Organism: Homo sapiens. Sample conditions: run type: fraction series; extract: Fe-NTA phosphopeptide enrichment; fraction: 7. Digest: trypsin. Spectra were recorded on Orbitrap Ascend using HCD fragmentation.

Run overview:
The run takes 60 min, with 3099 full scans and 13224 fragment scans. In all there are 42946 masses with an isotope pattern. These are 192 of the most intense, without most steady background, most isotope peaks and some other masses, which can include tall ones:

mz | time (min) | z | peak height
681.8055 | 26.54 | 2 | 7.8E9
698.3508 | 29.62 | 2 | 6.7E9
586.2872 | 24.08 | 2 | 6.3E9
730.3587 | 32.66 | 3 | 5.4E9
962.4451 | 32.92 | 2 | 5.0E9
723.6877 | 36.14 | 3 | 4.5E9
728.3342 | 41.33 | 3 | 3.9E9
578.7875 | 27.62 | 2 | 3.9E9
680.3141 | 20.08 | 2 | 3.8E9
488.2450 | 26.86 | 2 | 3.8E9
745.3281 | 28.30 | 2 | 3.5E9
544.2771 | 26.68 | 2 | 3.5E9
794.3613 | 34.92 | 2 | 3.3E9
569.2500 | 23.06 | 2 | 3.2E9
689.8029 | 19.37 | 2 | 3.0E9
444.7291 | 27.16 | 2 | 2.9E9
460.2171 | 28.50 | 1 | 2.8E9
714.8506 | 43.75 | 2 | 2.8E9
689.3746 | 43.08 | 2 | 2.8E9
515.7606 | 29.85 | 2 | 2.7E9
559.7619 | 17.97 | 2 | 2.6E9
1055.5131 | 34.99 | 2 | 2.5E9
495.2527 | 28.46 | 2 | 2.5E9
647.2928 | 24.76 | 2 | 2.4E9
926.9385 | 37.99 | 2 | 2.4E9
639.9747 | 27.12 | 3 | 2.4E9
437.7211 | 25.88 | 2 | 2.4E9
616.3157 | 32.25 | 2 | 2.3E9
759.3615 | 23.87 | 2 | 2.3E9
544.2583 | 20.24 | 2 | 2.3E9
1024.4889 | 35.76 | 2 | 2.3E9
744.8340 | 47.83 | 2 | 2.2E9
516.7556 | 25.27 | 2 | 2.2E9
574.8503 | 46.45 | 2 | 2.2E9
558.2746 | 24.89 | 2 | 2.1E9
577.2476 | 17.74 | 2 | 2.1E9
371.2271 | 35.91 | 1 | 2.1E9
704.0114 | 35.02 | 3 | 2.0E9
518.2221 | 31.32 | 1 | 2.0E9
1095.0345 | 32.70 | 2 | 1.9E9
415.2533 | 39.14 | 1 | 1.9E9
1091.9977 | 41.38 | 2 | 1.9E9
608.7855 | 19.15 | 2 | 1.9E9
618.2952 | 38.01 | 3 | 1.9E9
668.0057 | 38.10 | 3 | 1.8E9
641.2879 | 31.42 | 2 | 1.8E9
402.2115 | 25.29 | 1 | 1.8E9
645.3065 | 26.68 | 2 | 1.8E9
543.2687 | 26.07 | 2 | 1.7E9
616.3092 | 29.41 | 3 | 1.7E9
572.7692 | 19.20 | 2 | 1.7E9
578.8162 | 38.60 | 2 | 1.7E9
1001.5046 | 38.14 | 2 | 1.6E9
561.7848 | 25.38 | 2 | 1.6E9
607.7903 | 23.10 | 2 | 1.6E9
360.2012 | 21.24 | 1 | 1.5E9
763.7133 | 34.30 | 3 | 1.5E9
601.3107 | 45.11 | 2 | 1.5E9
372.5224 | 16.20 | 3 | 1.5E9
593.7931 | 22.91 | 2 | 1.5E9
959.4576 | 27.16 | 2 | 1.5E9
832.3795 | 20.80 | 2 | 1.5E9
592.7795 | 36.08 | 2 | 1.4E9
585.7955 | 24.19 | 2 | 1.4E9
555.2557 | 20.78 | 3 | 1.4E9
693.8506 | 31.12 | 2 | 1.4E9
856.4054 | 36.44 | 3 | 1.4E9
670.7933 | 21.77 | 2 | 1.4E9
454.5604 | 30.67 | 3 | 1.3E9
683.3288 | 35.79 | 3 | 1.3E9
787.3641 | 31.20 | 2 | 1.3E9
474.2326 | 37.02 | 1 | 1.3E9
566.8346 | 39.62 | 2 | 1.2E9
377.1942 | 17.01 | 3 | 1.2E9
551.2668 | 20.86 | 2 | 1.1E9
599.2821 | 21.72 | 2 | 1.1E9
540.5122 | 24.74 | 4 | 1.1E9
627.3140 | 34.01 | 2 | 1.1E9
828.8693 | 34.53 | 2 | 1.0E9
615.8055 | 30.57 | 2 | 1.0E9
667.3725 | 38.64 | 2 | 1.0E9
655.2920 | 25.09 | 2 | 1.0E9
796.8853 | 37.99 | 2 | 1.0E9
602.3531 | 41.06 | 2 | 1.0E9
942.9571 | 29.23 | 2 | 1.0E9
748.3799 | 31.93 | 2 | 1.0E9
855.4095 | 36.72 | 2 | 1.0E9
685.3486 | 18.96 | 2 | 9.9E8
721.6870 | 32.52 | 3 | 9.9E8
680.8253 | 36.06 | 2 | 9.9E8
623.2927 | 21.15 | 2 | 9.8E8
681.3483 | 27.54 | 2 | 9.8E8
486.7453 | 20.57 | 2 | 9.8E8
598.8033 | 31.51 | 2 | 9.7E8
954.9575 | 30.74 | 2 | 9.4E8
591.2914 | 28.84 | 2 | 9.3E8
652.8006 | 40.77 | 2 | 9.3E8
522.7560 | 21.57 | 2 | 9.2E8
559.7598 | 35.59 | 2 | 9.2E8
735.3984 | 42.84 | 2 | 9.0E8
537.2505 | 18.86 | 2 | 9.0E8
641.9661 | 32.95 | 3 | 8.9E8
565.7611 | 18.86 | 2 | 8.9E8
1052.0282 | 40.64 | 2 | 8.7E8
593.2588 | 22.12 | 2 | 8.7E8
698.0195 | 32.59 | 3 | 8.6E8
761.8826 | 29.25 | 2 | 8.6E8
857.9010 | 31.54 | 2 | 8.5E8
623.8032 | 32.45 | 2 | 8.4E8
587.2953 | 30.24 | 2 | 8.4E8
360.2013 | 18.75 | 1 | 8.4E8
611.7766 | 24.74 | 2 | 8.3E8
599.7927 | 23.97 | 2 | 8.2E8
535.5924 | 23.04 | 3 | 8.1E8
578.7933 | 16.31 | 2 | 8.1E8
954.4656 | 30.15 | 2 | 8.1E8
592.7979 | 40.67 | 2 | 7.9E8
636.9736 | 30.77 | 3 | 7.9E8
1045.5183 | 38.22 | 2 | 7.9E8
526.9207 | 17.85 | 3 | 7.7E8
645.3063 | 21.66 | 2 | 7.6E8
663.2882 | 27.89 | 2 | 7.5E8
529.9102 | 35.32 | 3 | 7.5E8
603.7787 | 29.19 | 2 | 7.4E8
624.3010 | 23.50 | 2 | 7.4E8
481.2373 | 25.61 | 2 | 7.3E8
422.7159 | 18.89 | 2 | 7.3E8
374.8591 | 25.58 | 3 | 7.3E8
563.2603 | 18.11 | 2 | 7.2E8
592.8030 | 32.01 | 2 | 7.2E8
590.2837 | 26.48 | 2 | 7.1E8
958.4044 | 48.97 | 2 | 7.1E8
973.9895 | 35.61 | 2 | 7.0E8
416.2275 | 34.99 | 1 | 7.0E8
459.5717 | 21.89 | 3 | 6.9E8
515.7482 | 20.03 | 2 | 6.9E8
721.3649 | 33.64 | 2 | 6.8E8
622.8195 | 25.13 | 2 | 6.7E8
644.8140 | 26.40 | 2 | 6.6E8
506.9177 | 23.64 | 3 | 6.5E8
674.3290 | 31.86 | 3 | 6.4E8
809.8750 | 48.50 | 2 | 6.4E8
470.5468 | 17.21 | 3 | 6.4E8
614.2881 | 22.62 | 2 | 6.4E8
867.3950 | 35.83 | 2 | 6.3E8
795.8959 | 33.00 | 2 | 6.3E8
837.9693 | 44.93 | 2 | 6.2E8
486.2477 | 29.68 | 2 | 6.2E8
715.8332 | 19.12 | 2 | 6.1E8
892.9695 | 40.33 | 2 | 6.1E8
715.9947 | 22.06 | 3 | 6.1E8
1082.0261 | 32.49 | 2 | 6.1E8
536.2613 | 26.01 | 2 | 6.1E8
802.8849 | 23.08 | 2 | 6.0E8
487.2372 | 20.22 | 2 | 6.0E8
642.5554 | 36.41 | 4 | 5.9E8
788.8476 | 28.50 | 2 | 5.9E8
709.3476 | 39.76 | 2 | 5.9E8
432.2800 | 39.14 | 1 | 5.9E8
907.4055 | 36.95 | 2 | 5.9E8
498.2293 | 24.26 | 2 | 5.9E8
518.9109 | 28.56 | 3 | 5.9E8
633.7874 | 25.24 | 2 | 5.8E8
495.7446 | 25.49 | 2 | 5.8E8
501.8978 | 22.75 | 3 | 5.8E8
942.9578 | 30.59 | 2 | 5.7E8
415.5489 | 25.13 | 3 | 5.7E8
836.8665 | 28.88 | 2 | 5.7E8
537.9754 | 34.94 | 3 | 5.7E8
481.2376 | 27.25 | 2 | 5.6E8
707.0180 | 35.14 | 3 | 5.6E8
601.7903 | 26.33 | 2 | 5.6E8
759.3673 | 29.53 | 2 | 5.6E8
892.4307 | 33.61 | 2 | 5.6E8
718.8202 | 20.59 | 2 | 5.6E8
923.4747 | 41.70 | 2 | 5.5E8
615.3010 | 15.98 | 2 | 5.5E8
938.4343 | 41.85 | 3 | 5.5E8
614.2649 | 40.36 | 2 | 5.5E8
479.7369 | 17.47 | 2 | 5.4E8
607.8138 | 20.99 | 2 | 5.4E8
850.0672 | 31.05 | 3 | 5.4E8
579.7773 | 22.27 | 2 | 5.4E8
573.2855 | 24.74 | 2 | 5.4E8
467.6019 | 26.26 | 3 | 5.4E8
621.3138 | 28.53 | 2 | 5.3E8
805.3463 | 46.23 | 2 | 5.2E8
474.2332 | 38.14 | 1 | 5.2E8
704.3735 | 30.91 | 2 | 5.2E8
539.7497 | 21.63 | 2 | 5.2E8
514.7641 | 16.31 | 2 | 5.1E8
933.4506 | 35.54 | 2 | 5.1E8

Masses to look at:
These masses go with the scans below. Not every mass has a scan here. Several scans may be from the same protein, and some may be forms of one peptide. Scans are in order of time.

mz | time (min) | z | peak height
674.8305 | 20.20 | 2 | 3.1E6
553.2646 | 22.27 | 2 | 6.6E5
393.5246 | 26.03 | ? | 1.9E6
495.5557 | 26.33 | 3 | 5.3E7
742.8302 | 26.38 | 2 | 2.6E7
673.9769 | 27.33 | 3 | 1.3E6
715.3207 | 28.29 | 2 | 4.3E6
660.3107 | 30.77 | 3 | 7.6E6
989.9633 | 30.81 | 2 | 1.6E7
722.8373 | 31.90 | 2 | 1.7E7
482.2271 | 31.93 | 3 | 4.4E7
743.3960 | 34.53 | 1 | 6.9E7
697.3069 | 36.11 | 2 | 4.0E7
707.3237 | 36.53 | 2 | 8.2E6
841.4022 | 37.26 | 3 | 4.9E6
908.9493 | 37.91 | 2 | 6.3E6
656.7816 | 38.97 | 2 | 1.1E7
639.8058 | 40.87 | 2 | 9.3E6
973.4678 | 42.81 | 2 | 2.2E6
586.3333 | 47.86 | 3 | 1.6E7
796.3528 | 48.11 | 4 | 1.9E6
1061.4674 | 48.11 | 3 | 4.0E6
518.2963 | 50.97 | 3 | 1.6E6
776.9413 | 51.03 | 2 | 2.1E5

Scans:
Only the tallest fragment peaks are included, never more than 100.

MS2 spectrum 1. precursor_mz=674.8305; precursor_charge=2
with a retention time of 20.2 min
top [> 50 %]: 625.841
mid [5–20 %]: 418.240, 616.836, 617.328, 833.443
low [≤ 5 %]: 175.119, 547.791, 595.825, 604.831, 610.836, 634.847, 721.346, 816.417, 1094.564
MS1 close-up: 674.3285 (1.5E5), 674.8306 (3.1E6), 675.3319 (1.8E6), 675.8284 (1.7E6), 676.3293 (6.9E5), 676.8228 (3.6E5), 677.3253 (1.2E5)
Interpretation: [+304.2071]-S[+79.9663]RSTDVGSR (85%); alternatively something else (15%)
Peak identities:
y1 175.12
y4 418.24
y7 721.35
b5-H3PO4 833.44
prec-H3PO4++ 625.84

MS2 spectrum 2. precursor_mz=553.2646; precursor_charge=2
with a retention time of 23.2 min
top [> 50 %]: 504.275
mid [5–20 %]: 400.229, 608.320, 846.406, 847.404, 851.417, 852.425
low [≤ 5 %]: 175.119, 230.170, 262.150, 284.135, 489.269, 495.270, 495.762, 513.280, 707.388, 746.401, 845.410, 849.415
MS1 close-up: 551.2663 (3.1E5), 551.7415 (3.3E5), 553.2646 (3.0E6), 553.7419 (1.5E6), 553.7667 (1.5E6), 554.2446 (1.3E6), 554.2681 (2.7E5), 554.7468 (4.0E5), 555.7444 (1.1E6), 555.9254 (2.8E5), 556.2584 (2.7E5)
Interpretation: [+304.2071]-STDVGS[+79.9663]R (45%); alternatively something else (55%)
Peak identities:
y1 175.12
b3 608.32
b4 707.39
y4-H3PO4 400.23
b5-H2O 746.40
prec-H3PO4++ 504.28

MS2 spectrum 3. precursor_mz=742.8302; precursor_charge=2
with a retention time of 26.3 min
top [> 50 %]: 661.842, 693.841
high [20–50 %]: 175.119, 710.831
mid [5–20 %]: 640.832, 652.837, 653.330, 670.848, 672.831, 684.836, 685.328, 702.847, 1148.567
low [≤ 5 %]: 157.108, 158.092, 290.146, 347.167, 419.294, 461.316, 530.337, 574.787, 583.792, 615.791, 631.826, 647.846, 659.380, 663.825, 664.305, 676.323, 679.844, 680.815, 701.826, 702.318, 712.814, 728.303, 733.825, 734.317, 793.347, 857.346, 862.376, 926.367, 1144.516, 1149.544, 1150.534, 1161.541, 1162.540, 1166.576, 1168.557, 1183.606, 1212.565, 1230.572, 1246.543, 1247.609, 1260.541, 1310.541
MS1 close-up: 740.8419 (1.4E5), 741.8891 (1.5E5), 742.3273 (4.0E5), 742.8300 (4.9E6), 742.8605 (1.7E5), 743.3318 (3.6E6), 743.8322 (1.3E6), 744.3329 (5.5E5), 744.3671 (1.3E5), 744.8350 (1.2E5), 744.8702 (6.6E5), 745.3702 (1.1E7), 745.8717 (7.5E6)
Interpretation: [+304.2071]-RS[+79.9663]EGFSM[+15.9949]DR (99%)
Peak identities:
y1 175.12
y2 290.15
y6 728.30
y7 857.35
b1 461.32
b8 1310.54
y1-H2O 157.11
y1-NH3 158.09
y6-CH4SO 664.31
y7-CH4SO 793.35
y8-H3PO4 926.37
b2-H3PO4 530.34
b3-H3PO4 659.38
b8-H3PO4 1212.57
b8-CH4SO 1246.54
prec-H3PO4++ 693.84
prec-CH4SO++ 710.83
prec-H2O++ 733.83
prec-NH3++ 734.32

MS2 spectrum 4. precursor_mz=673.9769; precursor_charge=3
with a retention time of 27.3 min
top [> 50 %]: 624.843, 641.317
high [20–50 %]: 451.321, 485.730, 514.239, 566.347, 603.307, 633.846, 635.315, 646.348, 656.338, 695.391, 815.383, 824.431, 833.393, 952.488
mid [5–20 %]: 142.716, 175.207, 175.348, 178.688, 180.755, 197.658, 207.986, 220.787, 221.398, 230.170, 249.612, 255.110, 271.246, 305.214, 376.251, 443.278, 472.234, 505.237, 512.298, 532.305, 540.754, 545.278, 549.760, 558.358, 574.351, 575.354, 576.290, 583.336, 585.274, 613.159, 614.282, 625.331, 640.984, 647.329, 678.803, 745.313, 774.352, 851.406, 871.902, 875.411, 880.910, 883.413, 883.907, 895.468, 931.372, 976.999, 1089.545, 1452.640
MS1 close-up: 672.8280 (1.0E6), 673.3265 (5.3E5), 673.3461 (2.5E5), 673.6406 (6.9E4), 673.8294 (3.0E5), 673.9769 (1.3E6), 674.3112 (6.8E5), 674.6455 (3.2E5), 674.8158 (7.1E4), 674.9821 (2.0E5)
Interpretation: [+304.2071]-ASS[+79.9663]DADHGAEEDK[+304.2071] (55%); alternatively [+304.2071]-AS[+79.9663]SDADHGAEEDK[+304.2071] (40%)
Peak identities (top candidate):
y1 451.32
y2 566.35
y3 695.39
y4 824.43
y5 895.47
y6 952.49
y7 1089.55
y7++ 545.28
b1 376.25
b4 745.31
b6 931.37
b3-H3PO4 532.31
b4-H3PO4 647.33
b6-H3PO4 833.39
b7-H3PO4++ 485.73
b8-H3PO4++ 514.24
b9-H3PO4++ 549.76
b10-H3PO4++ 614.28
b11-H3PO4++ 678.80
prec-H3PO4+++ 641.32
tag ion 305.21

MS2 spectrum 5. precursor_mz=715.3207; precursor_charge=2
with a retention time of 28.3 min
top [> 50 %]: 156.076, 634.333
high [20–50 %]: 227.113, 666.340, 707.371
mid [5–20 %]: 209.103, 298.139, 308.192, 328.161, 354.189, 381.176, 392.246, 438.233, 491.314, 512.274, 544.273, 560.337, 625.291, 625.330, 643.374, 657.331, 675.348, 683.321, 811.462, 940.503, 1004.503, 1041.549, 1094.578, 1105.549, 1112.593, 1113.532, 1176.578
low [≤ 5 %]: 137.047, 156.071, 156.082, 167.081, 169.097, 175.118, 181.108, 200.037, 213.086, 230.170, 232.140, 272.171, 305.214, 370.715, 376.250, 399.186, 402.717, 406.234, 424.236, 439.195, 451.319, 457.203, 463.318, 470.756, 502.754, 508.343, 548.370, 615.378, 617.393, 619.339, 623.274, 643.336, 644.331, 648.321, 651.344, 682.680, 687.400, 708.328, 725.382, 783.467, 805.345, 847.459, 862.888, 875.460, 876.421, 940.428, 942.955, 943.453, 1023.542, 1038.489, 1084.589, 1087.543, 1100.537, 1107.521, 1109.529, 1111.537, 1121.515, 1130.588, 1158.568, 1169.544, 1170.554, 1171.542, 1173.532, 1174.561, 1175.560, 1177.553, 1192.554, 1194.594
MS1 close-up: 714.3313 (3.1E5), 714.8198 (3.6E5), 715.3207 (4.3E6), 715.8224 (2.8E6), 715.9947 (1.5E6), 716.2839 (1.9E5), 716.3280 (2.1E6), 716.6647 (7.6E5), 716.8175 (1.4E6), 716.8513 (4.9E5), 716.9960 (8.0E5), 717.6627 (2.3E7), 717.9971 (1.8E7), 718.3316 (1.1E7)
Interpretation: [+304.2071]-SVS[+79.9663]M[+15.9949]PAETAH (99%)
Peak identities:
y1 156.08
y2 227.11
y3 328.16
y4 457.20
y6 625.29
b1 392.25
b2 491.31
b4 805.35
y2-H2O 209.10
y4-H2O 439.20
y7-CH4SO 708.33
b3-H3PO4 560.34
b4-H3PO4 707.37
b6-H3PO4 875.46
b7-H3PO4 1004.50
b8-H3PO4 1105.55
b9-H3PO4 1176.58
a2 463.32
prec-CH4SO++ 683.32
internal PA 169.10
internal PAE 298.14
internal PAET 399.19
tag ion 305.21

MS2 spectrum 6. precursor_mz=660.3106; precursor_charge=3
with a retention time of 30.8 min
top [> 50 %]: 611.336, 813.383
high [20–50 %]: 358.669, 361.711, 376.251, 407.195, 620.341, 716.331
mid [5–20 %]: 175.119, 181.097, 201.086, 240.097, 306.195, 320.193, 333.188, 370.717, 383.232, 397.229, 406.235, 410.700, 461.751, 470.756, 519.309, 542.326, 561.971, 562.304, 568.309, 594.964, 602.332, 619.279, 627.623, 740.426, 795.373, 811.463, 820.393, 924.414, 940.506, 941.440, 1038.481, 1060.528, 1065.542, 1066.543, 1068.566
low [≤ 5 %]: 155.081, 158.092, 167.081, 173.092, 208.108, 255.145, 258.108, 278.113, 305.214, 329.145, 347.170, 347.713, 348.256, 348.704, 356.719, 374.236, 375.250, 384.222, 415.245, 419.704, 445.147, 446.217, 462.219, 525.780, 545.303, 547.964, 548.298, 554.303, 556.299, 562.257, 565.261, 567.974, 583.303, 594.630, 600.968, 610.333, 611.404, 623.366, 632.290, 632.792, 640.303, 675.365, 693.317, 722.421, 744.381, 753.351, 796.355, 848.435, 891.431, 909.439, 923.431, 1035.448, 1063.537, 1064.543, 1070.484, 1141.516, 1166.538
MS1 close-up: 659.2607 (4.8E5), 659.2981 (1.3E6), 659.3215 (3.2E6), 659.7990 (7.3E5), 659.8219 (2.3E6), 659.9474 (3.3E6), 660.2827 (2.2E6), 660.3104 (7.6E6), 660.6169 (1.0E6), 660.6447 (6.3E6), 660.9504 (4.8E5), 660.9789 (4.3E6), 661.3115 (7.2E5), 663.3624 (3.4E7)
Interpretation: [+304.2071]-APS[+79.9663]PTAEQPPGGGDSAR (99%)
Peak identities:
y1 175.12
y3 333.19
y6 562.26
y7 619.28
y8 716.33
y8++ 358.67
y9 813.38
y9++ 407.20
y10 941.44
y11 1070.48
y12 1141.52
b1 376.25
b3 640.30
b6 909.44
b7 1038.48
b8 1166.54
y1-NH3 158.09
y9-H2O 795.37
y9-NH3 796.36
y10-H2O 923.43
y10-NH3 924.41
y10-H2O++ 462.22
y16-H3PO4++ 753.35
b3-H3PO4 542.33
b5-H3PO4 740.43
b5-H2O 820.39
b6-H3PO4 811.46
b6-H2O 891.43
b7-H3PO4 940.51
b8-H3PO4 1068.57
a1 348.26
internal PG 155.08
internal TA 173.09
internal AE 201.09
internal EQ-H2O 240.10
internal EQ 258.11
internal AEQ 329.15
tag ion 305.21

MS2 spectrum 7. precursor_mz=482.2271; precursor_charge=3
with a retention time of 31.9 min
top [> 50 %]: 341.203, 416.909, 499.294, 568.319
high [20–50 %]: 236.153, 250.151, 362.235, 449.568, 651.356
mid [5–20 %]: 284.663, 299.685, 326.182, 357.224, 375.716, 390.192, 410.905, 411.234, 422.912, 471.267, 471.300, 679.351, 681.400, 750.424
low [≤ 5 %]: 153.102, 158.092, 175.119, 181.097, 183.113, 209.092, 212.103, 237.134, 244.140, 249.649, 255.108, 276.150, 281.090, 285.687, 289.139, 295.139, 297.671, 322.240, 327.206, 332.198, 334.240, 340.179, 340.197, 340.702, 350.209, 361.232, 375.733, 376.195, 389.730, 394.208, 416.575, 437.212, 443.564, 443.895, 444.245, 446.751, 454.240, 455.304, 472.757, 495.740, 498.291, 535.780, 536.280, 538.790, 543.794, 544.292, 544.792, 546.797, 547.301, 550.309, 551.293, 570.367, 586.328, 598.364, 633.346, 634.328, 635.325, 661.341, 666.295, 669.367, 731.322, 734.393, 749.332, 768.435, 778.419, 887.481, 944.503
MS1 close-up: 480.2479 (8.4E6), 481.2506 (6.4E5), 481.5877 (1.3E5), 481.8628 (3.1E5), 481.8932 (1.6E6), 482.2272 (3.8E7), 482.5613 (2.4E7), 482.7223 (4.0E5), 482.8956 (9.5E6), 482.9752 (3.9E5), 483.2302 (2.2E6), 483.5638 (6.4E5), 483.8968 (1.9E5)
Interpretation: [+304.2071]-GHVT[+79.9663]PNLS[+79.9663]R (99%)
Peak identities:
y1 175.12
y5 666.30
b1 362.24
b2 499.29
b2++ 250.15
b3 598.36
b3++ 299.69
b4++ 390.19
b6++ 495.74
y1-NH3 158.09
y2-H3PO4 244.14
y3-H3PO4 357.22
y4-H3PO4 471.27
y5-H3PO4 568.32
y5-H3PO4++ 284.66
y6-H3PO4 749.33
b4-H3PO4 681.40
b4-H3PO4++ 341.20
b5-H3PO4++ 389.73
b6-H3PO4++ 446.75
a1 334.24
a2 471.30
a3 570.37
prec-H3PO4+++ 449.57
internal PN 212.10
internal HV 237.13
internal VT[+79.9663] 281.09

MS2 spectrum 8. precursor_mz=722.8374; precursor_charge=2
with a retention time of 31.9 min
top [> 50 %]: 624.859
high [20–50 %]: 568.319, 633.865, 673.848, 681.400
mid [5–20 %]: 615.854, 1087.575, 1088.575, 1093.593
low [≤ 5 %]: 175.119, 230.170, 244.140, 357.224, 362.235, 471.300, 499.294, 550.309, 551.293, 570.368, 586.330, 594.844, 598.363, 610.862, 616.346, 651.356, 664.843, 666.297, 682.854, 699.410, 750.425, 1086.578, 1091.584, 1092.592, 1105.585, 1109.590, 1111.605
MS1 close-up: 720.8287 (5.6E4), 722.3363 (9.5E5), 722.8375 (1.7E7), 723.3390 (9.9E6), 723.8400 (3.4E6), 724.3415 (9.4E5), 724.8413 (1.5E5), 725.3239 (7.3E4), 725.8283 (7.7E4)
Same neutral mass as scan 7, at another charge and at about the same time. Shared peaks include scan 7's b1, b2, b3, y1 and y5.
Interpretation: [+304.2071]-GHVT[+79.9663]PNLS[+79.9663]R (99%)
Peak identities:
y1 175.12
y5 666.30
b1 362.24
b2 499.29
b3 598.36
y2-H3PO4 244.14
y3-H3PO4 357.22
y5-H3PO4 568.32
b4-H3PO4 681.40
a2 471.30
a3 570.37
prec-H3PO4++ 673.85

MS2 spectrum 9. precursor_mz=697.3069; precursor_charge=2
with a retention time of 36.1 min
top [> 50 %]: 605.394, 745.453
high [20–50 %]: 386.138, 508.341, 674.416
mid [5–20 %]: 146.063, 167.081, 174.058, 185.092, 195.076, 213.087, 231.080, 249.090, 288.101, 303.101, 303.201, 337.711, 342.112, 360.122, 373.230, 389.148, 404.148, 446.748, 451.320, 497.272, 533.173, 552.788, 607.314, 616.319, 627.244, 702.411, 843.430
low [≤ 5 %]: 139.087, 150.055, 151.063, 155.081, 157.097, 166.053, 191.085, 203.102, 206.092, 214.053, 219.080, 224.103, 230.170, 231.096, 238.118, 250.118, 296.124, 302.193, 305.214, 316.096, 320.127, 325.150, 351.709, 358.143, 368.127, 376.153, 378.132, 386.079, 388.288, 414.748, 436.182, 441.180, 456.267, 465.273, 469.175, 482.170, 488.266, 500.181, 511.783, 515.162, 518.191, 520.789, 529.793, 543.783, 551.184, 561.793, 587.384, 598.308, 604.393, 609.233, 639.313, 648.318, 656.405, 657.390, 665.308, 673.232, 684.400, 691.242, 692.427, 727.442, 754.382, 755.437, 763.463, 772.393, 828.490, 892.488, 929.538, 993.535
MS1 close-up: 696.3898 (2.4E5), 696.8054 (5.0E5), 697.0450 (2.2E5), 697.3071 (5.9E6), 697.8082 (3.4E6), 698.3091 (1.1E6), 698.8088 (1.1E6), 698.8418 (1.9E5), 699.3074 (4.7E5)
Interpretation: [+42.0106]-METM[+15.9949]AS[+79.9663]PGK[+304.2071] (99%)
Peak identities:
y1 451.32
y2 508.34
y3 605.39
y4 772.39
y5 843.43
b1 174.06
b2 303.10
b3 404.15
b4 551.18
y3-H2O 587.38
y4-H3PO4 674.42
y4-H2O 754.38
y4-H3PO4++ 337.71
y5-H3PO4 745.45
y5-H3PO4++ 373.23
y6-H3PO4 892.49
y6-H3PO4++ 446.75
y7-H3PO4 993.54
y7-H3PO4++ 497.27
y8-H3PO4++ 561.79
b3-H2O 386.14
b4-H2O 533.17
b6-H3PO4 691.24
a1 146.06
a3 376.15
prec-H3PO4++ 648.32
prec-CH4SO++ 665.31
internal PG 155.08
internal M[+15.9949]A-CO 191.09
internal ET-CO 203.10
internal ET-H2O 213.09
internal M[+15.9949]A 219.08
internal TM[+15.9949]-H2O 231.08
internal ET 231.10
internal TM[+15.9949] 249.09
internal TM[+15.9949]A 320.13
internal ETM[+15.9949]-H2O 360.12
internal ETM[+15.9949] 378.13
internal M[+15.9949]AS[+79.9663] 386.08
tag ion 305.21

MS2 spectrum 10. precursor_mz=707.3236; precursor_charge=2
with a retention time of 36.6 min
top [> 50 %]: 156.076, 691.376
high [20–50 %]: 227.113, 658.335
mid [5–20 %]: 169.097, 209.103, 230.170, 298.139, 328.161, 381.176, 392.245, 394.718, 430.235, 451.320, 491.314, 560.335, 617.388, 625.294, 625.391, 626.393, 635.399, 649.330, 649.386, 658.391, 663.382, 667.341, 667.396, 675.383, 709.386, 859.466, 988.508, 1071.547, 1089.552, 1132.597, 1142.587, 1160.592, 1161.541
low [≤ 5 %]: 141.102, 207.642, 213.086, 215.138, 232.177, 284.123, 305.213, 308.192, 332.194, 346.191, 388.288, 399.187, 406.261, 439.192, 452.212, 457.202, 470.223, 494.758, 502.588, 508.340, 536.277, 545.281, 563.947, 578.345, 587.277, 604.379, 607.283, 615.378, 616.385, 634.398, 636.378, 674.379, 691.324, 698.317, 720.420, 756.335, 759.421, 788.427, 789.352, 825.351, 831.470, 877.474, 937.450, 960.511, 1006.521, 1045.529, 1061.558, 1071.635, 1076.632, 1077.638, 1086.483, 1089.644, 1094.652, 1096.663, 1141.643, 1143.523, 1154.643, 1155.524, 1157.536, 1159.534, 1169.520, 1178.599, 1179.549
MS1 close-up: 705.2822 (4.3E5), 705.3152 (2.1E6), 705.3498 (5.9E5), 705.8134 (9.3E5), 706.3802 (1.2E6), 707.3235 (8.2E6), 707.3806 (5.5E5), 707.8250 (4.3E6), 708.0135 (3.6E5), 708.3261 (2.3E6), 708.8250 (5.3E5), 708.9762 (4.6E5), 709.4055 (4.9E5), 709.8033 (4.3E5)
Relative to scan 5, the neutral mass is about 15.99 Da lighter. Recurring here: that scan's b1, b2, y1, y2, y3, y4 and y6. Moved by the same mass: that scan's b4 to 789.35.
Interpretation: [+304.2071]-SVS[+79.9663]MPAETAH (99%)
Peak identities:
y1 156.08
y2 227.11
y3 328.16
y4 457.20
y6 625.29
y7 756.34
b1 392.25
b2 491.31
b4 789.35
b7 1086.48
y2-H2O 209.10
y4-H2O 439.19
y6-H2O 607.28
y8-H3PO4 825.35
b3-H3PO4 560.34
b4-H3PO4 691.38
b5-H3PO4 788.43
b6-H3PO4 859.47
b7-H3PO4 988.51
b8-H3PO4 1089.55
b8-H2O 1169.52
b9-H3PO4 1160.59
prec-H3PO4++ 658.34
prec-H2O++ 698.32
internal PA-CO 141.10
internal PA 169.10
internal PAE 298.14
internal PAET 399.19
internal PAETA 470.22
tag ion 305.21

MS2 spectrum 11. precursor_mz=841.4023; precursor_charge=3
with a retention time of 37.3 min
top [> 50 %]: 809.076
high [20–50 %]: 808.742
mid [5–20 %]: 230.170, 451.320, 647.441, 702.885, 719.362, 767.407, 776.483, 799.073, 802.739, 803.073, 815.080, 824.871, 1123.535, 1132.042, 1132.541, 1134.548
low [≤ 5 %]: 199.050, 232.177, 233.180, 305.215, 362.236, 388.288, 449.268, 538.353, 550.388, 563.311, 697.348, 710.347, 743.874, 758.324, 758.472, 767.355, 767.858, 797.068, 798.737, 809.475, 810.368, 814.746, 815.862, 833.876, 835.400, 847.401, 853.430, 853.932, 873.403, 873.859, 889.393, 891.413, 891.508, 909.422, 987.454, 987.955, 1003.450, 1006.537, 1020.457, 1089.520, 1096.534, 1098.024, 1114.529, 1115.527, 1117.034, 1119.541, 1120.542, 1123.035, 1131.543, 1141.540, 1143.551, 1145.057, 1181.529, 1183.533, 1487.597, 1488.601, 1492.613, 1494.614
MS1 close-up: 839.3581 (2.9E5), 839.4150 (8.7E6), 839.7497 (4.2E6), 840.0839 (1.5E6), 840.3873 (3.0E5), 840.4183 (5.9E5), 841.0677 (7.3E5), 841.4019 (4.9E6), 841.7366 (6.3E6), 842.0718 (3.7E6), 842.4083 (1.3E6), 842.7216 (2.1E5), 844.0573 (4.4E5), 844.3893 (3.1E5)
Interpretation: [+304.2071]-GSGGSS[+79.9663]GDELREDDEPVK[+304.2071] (55%); alternatively [+304.2071]-GSGGS[+79.9663]SGDELREDDEPVK[+304.2071] (45%)
Peak identities (top candidate):
y1 451.32
y2 550.39
y3 647.44
y4 776.48
y5 891.51
y6 1006.54
y9++ 702.89
y10++ 767.41
y12++ 853.43
b1 362.24
b2 449.27
b4 563.31
b14++ 873.86
y4-H2O 758.47
b6-H3PO4 719.36
b8-H3PO4 891.41
b9-H3PO4 1020.46
b13-H3PO4++ 767.36
b14-H3PO4++ 824.87
b15-H3PO4++ 889.39
b17-H3PO4++ 987.45
prec-H3PO4+++ 808.74
prec-H2O+++ 835.40
tag ion 305.22
b13-H3PO4++ isotope 767.86
prec-H3PO4+++ isotope 809.08
y12++ isotope 853.93
b17-H3PO4++ isotope 987.96

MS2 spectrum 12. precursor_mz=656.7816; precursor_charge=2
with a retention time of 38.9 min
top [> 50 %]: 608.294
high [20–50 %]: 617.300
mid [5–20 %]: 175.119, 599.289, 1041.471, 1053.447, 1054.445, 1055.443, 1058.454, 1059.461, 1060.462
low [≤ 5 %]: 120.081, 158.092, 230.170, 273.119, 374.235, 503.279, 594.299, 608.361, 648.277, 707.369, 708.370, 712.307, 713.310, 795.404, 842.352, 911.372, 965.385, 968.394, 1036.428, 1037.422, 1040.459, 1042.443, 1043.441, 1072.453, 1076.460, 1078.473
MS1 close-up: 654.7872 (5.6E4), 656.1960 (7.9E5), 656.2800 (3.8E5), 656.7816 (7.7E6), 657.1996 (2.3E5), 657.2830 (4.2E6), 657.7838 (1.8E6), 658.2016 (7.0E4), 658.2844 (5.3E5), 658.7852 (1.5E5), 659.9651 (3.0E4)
Interpretation: [+304.2071]-S[+79.9663]EGFSMDR (90%)
Peak identities:
y1 175.12
y6 712.31
y1-NH3 158.09
y2-NH3 273.12
b2-H3PO4 503.28
b4-H3PO4 707.37
b7-H3PO4 1040.46
prec-NH3++ 648.28
imm(F) 120.08

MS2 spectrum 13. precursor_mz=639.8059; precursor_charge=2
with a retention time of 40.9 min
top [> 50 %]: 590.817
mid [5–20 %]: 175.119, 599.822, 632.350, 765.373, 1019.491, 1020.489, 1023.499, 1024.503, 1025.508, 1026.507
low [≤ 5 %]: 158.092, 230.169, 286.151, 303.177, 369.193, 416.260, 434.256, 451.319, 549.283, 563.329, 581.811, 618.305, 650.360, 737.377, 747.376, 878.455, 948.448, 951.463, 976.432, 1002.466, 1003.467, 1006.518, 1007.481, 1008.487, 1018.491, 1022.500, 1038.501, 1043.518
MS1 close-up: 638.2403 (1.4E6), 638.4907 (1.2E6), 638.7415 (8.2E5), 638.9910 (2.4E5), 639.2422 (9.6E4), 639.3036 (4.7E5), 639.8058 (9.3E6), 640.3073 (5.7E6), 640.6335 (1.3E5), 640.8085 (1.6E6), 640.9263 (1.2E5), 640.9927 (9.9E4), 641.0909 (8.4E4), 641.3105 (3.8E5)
Interpretation: [+304.2071]-EDS[+79.9663]FLQR (99%)
Peak identities:
y1 175.12
y2 303.18
y3 416.26
y4 563.33
b1 434.26
b2 549.28
b5 976.43
y1-NH3 158.09
y2-NH3 286.15
y5-H3PO4 632.35
y6-H3PO4 747.38
b3-H3PO4 618.31
b4-H3PO4 765.37
b5-H3PO4 878.46
b6-H3PO4 1006.52
prec-H3PO4++ 590.82

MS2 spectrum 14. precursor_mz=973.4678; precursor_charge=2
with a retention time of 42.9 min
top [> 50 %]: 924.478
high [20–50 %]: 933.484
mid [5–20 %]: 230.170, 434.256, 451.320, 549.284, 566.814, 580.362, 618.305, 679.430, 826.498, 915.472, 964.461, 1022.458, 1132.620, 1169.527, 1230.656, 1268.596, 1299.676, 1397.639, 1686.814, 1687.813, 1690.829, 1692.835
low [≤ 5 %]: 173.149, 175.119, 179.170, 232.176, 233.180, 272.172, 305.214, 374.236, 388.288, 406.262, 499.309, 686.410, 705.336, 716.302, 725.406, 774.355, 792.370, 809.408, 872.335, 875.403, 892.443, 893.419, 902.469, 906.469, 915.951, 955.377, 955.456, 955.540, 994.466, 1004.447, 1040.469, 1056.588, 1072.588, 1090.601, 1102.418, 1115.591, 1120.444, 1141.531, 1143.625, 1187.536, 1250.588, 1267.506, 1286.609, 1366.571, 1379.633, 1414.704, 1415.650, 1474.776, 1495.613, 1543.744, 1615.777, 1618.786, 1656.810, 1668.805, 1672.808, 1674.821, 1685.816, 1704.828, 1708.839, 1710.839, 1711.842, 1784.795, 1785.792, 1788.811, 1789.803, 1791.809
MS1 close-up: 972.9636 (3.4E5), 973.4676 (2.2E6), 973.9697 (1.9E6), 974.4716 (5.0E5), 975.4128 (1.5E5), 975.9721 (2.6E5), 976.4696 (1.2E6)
Interpretation: [+304.2071]-EDS[+79.9663]SSTEFVEK[+304.2071] (95%)
Peak identities:
y1 451.32
y2 580.36
y3 679.43
y4 826.50
y5 955.54
y6 1056.59
y7 1143.63
y8 1230.66
y9 1397.64
b1 434.26
b2 549.28
b7 1120.44
b8 1267.51
b9 1366.57
b10 1495.61
y9-H3PO4 1299.68
y9-H2O 1379.63
y10-H3PO4 1414.70
b3-H3PO4 618.31
b4-H3PO4 705.34
b5-H3PO4 792.37
b5-H2O 872.34
b6-H3PO4 893.42
b7-H3PO4 1022.46
b7-H2O 1102.42
b8-H3PO4 1169.53
b9-H3PO4 1268.60
a1 406.26
prec-H3PO4++ 924.48
prec-H2O++ 964.46
tag ion 305.21

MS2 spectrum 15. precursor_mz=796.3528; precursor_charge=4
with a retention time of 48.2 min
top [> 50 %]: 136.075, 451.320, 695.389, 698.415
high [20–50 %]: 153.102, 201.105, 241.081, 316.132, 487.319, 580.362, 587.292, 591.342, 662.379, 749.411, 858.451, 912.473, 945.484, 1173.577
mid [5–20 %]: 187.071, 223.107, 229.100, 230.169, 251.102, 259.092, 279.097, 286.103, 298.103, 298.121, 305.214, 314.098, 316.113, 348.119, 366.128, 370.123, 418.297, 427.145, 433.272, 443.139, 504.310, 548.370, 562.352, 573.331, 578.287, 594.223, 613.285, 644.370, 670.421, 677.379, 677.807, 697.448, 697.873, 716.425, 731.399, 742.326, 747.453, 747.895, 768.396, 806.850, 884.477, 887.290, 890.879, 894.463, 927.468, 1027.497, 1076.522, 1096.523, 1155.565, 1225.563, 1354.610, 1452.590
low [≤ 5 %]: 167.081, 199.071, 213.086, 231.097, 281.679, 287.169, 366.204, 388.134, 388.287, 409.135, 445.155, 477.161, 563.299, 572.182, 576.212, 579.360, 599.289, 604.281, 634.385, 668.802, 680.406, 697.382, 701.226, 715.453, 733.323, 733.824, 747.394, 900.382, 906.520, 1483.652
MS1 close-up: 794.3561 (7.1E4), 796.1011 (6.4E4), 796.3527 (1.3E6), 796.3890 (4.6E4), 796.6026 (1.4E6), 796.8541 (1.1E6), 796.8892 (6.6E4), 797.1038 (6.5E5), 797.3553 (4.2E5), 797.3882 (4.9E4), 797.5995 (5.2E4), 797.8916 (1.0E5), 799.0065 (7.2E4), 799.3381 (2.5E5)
Interpretation: [+304.2071]-QASASYDS[+79.9663]EEEEEGLPMSYDEK[+304.2071] (99%)
Peak identities:
y1 451.32
y2 580.36
y3 695.39
y4 858.45
y5 945.48
y6 1076.52
y7 1173.58
y7++ 587.29
b1 433.27
b2 504.31
b3 591.34
b4 662.38
b5 749.41
b6 912.47
b7 1027.50
b10 1452.59
y2-H2O 562.35
y2-H2O++ 281.68
y3-H2O 677.38
y5-H2O 927.47
y7-H2O 1155.57
y7-H2O++ 578.29
b3-H2O 573.33
b4-H2O 644.37
b5-H2O 731.40
b6-H2O 894.46
b8-H3PO4 1096.52
b9-H3PO4 1225.56
b10-H3PO4 1354.61
b11-H3PO4 1483.65
a4 634.39
a6 884.48
internal EG 187.07
internal PM-CO 201.11
internal SY-CO 223.11
internal PM 229.10
internal EE-CO 231.10
internal EE-H2O 241.08
internal SY 251.10
internal EE 259.09
internal YD 279.10
internal EEG-H2O 298.10
internal PMS-H2O 298.12
internal EEG 316.11
internal PMS 316.13
internal SYD-H2O 348.12
internal SYD 366.13
internal EEE-H2O 370.12
internal EEE 388.13
internal EEEG 445.16
internal PMSYD 594.22
imm(Y) 136.08
tag ion 305.21

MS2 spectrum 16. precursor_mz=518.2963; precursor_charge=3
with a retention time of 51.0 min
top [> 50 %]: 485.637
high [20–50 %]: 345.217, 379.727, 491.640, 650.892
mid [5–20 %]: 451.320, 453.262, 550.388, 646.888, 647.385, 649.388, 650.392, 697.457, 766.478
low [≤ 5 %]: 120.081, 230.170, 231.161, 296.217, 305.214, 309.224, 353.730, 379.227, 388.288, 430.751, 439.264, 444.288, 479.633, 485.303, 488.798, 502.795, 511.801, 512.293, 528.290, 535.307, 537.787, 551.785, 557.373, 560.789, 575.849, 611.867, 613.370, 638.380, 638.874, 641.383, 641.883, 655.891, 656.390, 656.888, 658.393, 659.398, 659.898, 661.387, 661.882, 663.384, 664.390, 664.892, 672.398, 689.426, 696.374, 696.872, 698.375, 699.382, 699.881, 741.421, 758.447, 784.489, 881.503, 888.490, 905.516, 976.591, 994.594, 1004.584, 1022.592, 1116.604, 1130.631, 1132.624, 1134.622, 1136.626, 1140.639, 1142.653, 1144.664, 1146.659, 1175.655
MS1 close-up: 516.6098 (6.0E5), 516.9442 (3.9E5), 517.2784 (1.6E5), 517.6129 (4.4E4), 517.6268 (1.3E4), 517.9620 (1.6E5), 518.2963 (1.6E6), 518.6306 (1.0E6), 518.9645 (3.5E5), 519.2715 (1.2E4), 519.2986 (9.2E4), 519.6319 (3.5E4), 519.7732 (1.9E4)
Interpretation: [+304.2071]-RIDS[+79.9663]FVK[+304.2071] (99%)
Peak identities:
y1 451.32
y2 550.39
y3 697.46
b1++ 231.16
b3 689.43
b3++ 345.22
b6++ 551.79
y4-H3PO4 766.48
y5-H3PO4 881.50
y6-H3PO4 994.59
y6-H2O++ 537.79
b2-NH3 557.37
b3-NH3 672.40
b4-H3PO4 758.45
b4-H3PO4++ 379.73
b5-H3PO4 905.52
b5-H3PO4++ 453.26
b6-H3PO4 1004.58
b6-H3PO4++ 502.80
prec-H3PO4+++ 485.64
prec-H2O+++ 512.29
imm(F) 120.08
tag ion 305.21

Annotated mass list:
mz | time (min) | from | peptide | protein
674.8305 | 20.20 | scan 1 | [+304.2071]-S[+79.9663]RSTDVGSR | CEP170
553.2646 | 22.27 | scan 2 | [+304.2071]-STDVGS[+79.9663]R (only a guess) | CEP170, if the peptide is right
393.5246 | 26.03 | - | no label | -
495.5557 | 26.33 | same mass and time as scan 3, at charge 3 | [+304.2071]-RS[+79.9663]EGFSM[+15.9949]DR | HDGFL2
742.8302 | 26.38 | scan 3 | [+304.2071]-RS[+79.9663]EGFSM[+15.9949]DR | HDGFL2
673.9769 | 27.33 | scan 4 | [+304.2071]-ASS[+79.9663]DADHGAEEDK[+304.2071] (site uncertain) | GRAMD1A
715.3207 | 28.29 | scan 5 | [+304.2071]-SVS[+79.9663]M[+15.9949]PAETAH | RHBDF1
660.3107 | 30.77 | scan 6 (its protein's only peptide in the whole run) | [+304.2071]-APS[+79.9663]PTAEQPPGGGDSAR | NAB2 (rests on one peptide)
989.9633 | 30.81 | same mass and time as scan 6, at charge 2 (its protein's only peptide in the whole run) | [+304.2071]-APS[+79.9663]PTAEQPPGGGDSAR | NAB2 (rests on one peptide)
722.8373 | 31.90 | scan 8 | [+304.2071]-GHVT[+79.9663]PNLS[+79.9663]R | GRAMD1A
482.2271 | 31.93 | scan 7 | [+304.2071]-GHVT[+79.9663]PNLS[+79.9663]R | GRAMD1A
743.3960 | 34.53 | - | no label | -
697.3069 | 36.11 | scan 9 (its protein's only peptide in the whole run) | [+42.0106]-METM[+15.9949]AS[+79.9663]PGK[+304.2071] | KPNA6 (rests on one peptide)
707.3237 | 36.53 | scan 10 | [+304.2071]-SVS[+79.9663]MPAETAH | RHBDF1
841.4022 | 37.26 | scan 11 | [+304.2071]-GSGGSS[+79.9663]GDELREDDEPVK[+304.2071] (site uncertain) | HDGFL2
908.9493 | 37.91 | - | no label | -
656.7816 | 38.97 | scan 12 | [+304.2071]-S[+79.9663]EGFSMDR | HDGFL2
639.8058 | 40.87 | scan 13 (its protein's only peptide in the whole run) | [+304.2071]-EDS[+79.9663]FLQR | EGFR (rests on one peptide)
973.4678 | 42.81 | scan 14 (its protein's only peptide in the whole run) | [+304.2071]-EDS[+79.9663]SSTEFVEK[+304.2071] | SNX2 (rests on one peptide)
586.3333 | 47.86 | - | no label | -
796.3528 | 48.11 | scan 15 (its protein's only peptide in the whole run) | [+304.2071]-QASASYDS[+79.9663]EEEEEGLPMSYDEK[+304.2071] | BRD3 (rests on one peptide)
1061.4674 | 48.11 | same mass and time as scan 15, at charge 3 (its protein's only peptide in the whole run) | [+304.2071]-QASASYDS[+79.9663]EEEEEGLPMSYDEK[+304.2071] | BRD3 (rests on one peptide)
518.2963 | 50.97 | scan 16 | [+304.2071]-RIDS[+79.9663]FVK[+304.2071] | RHBDF1
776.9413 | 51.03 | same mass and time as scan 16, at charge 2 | [+304.2071]-RIDS[+79.9663]FVK[+304.2071] | RHBDF1

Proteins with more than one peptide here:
- Scans 3, 11 and 12: 3 peptides of Hepatoma-derived growth factor-related protein 2 (HDGFL2, Q7Z4V5). These scans cover residues 365-382 and 453-461 of its 671 residues.
- Scans 4, 7 and 8: 2 peptides of Protein Aster-A (GRAMD1A, Q96CP6). These scans cover residues 274-295 of its 724 residues.
- Scans 5, 10 and 16: 2 peptides of Inactive rhomboid protein 1 (RHBDF1, Q96CC6). These scans cover residues 49-58 and 387-393 of its 855 residues.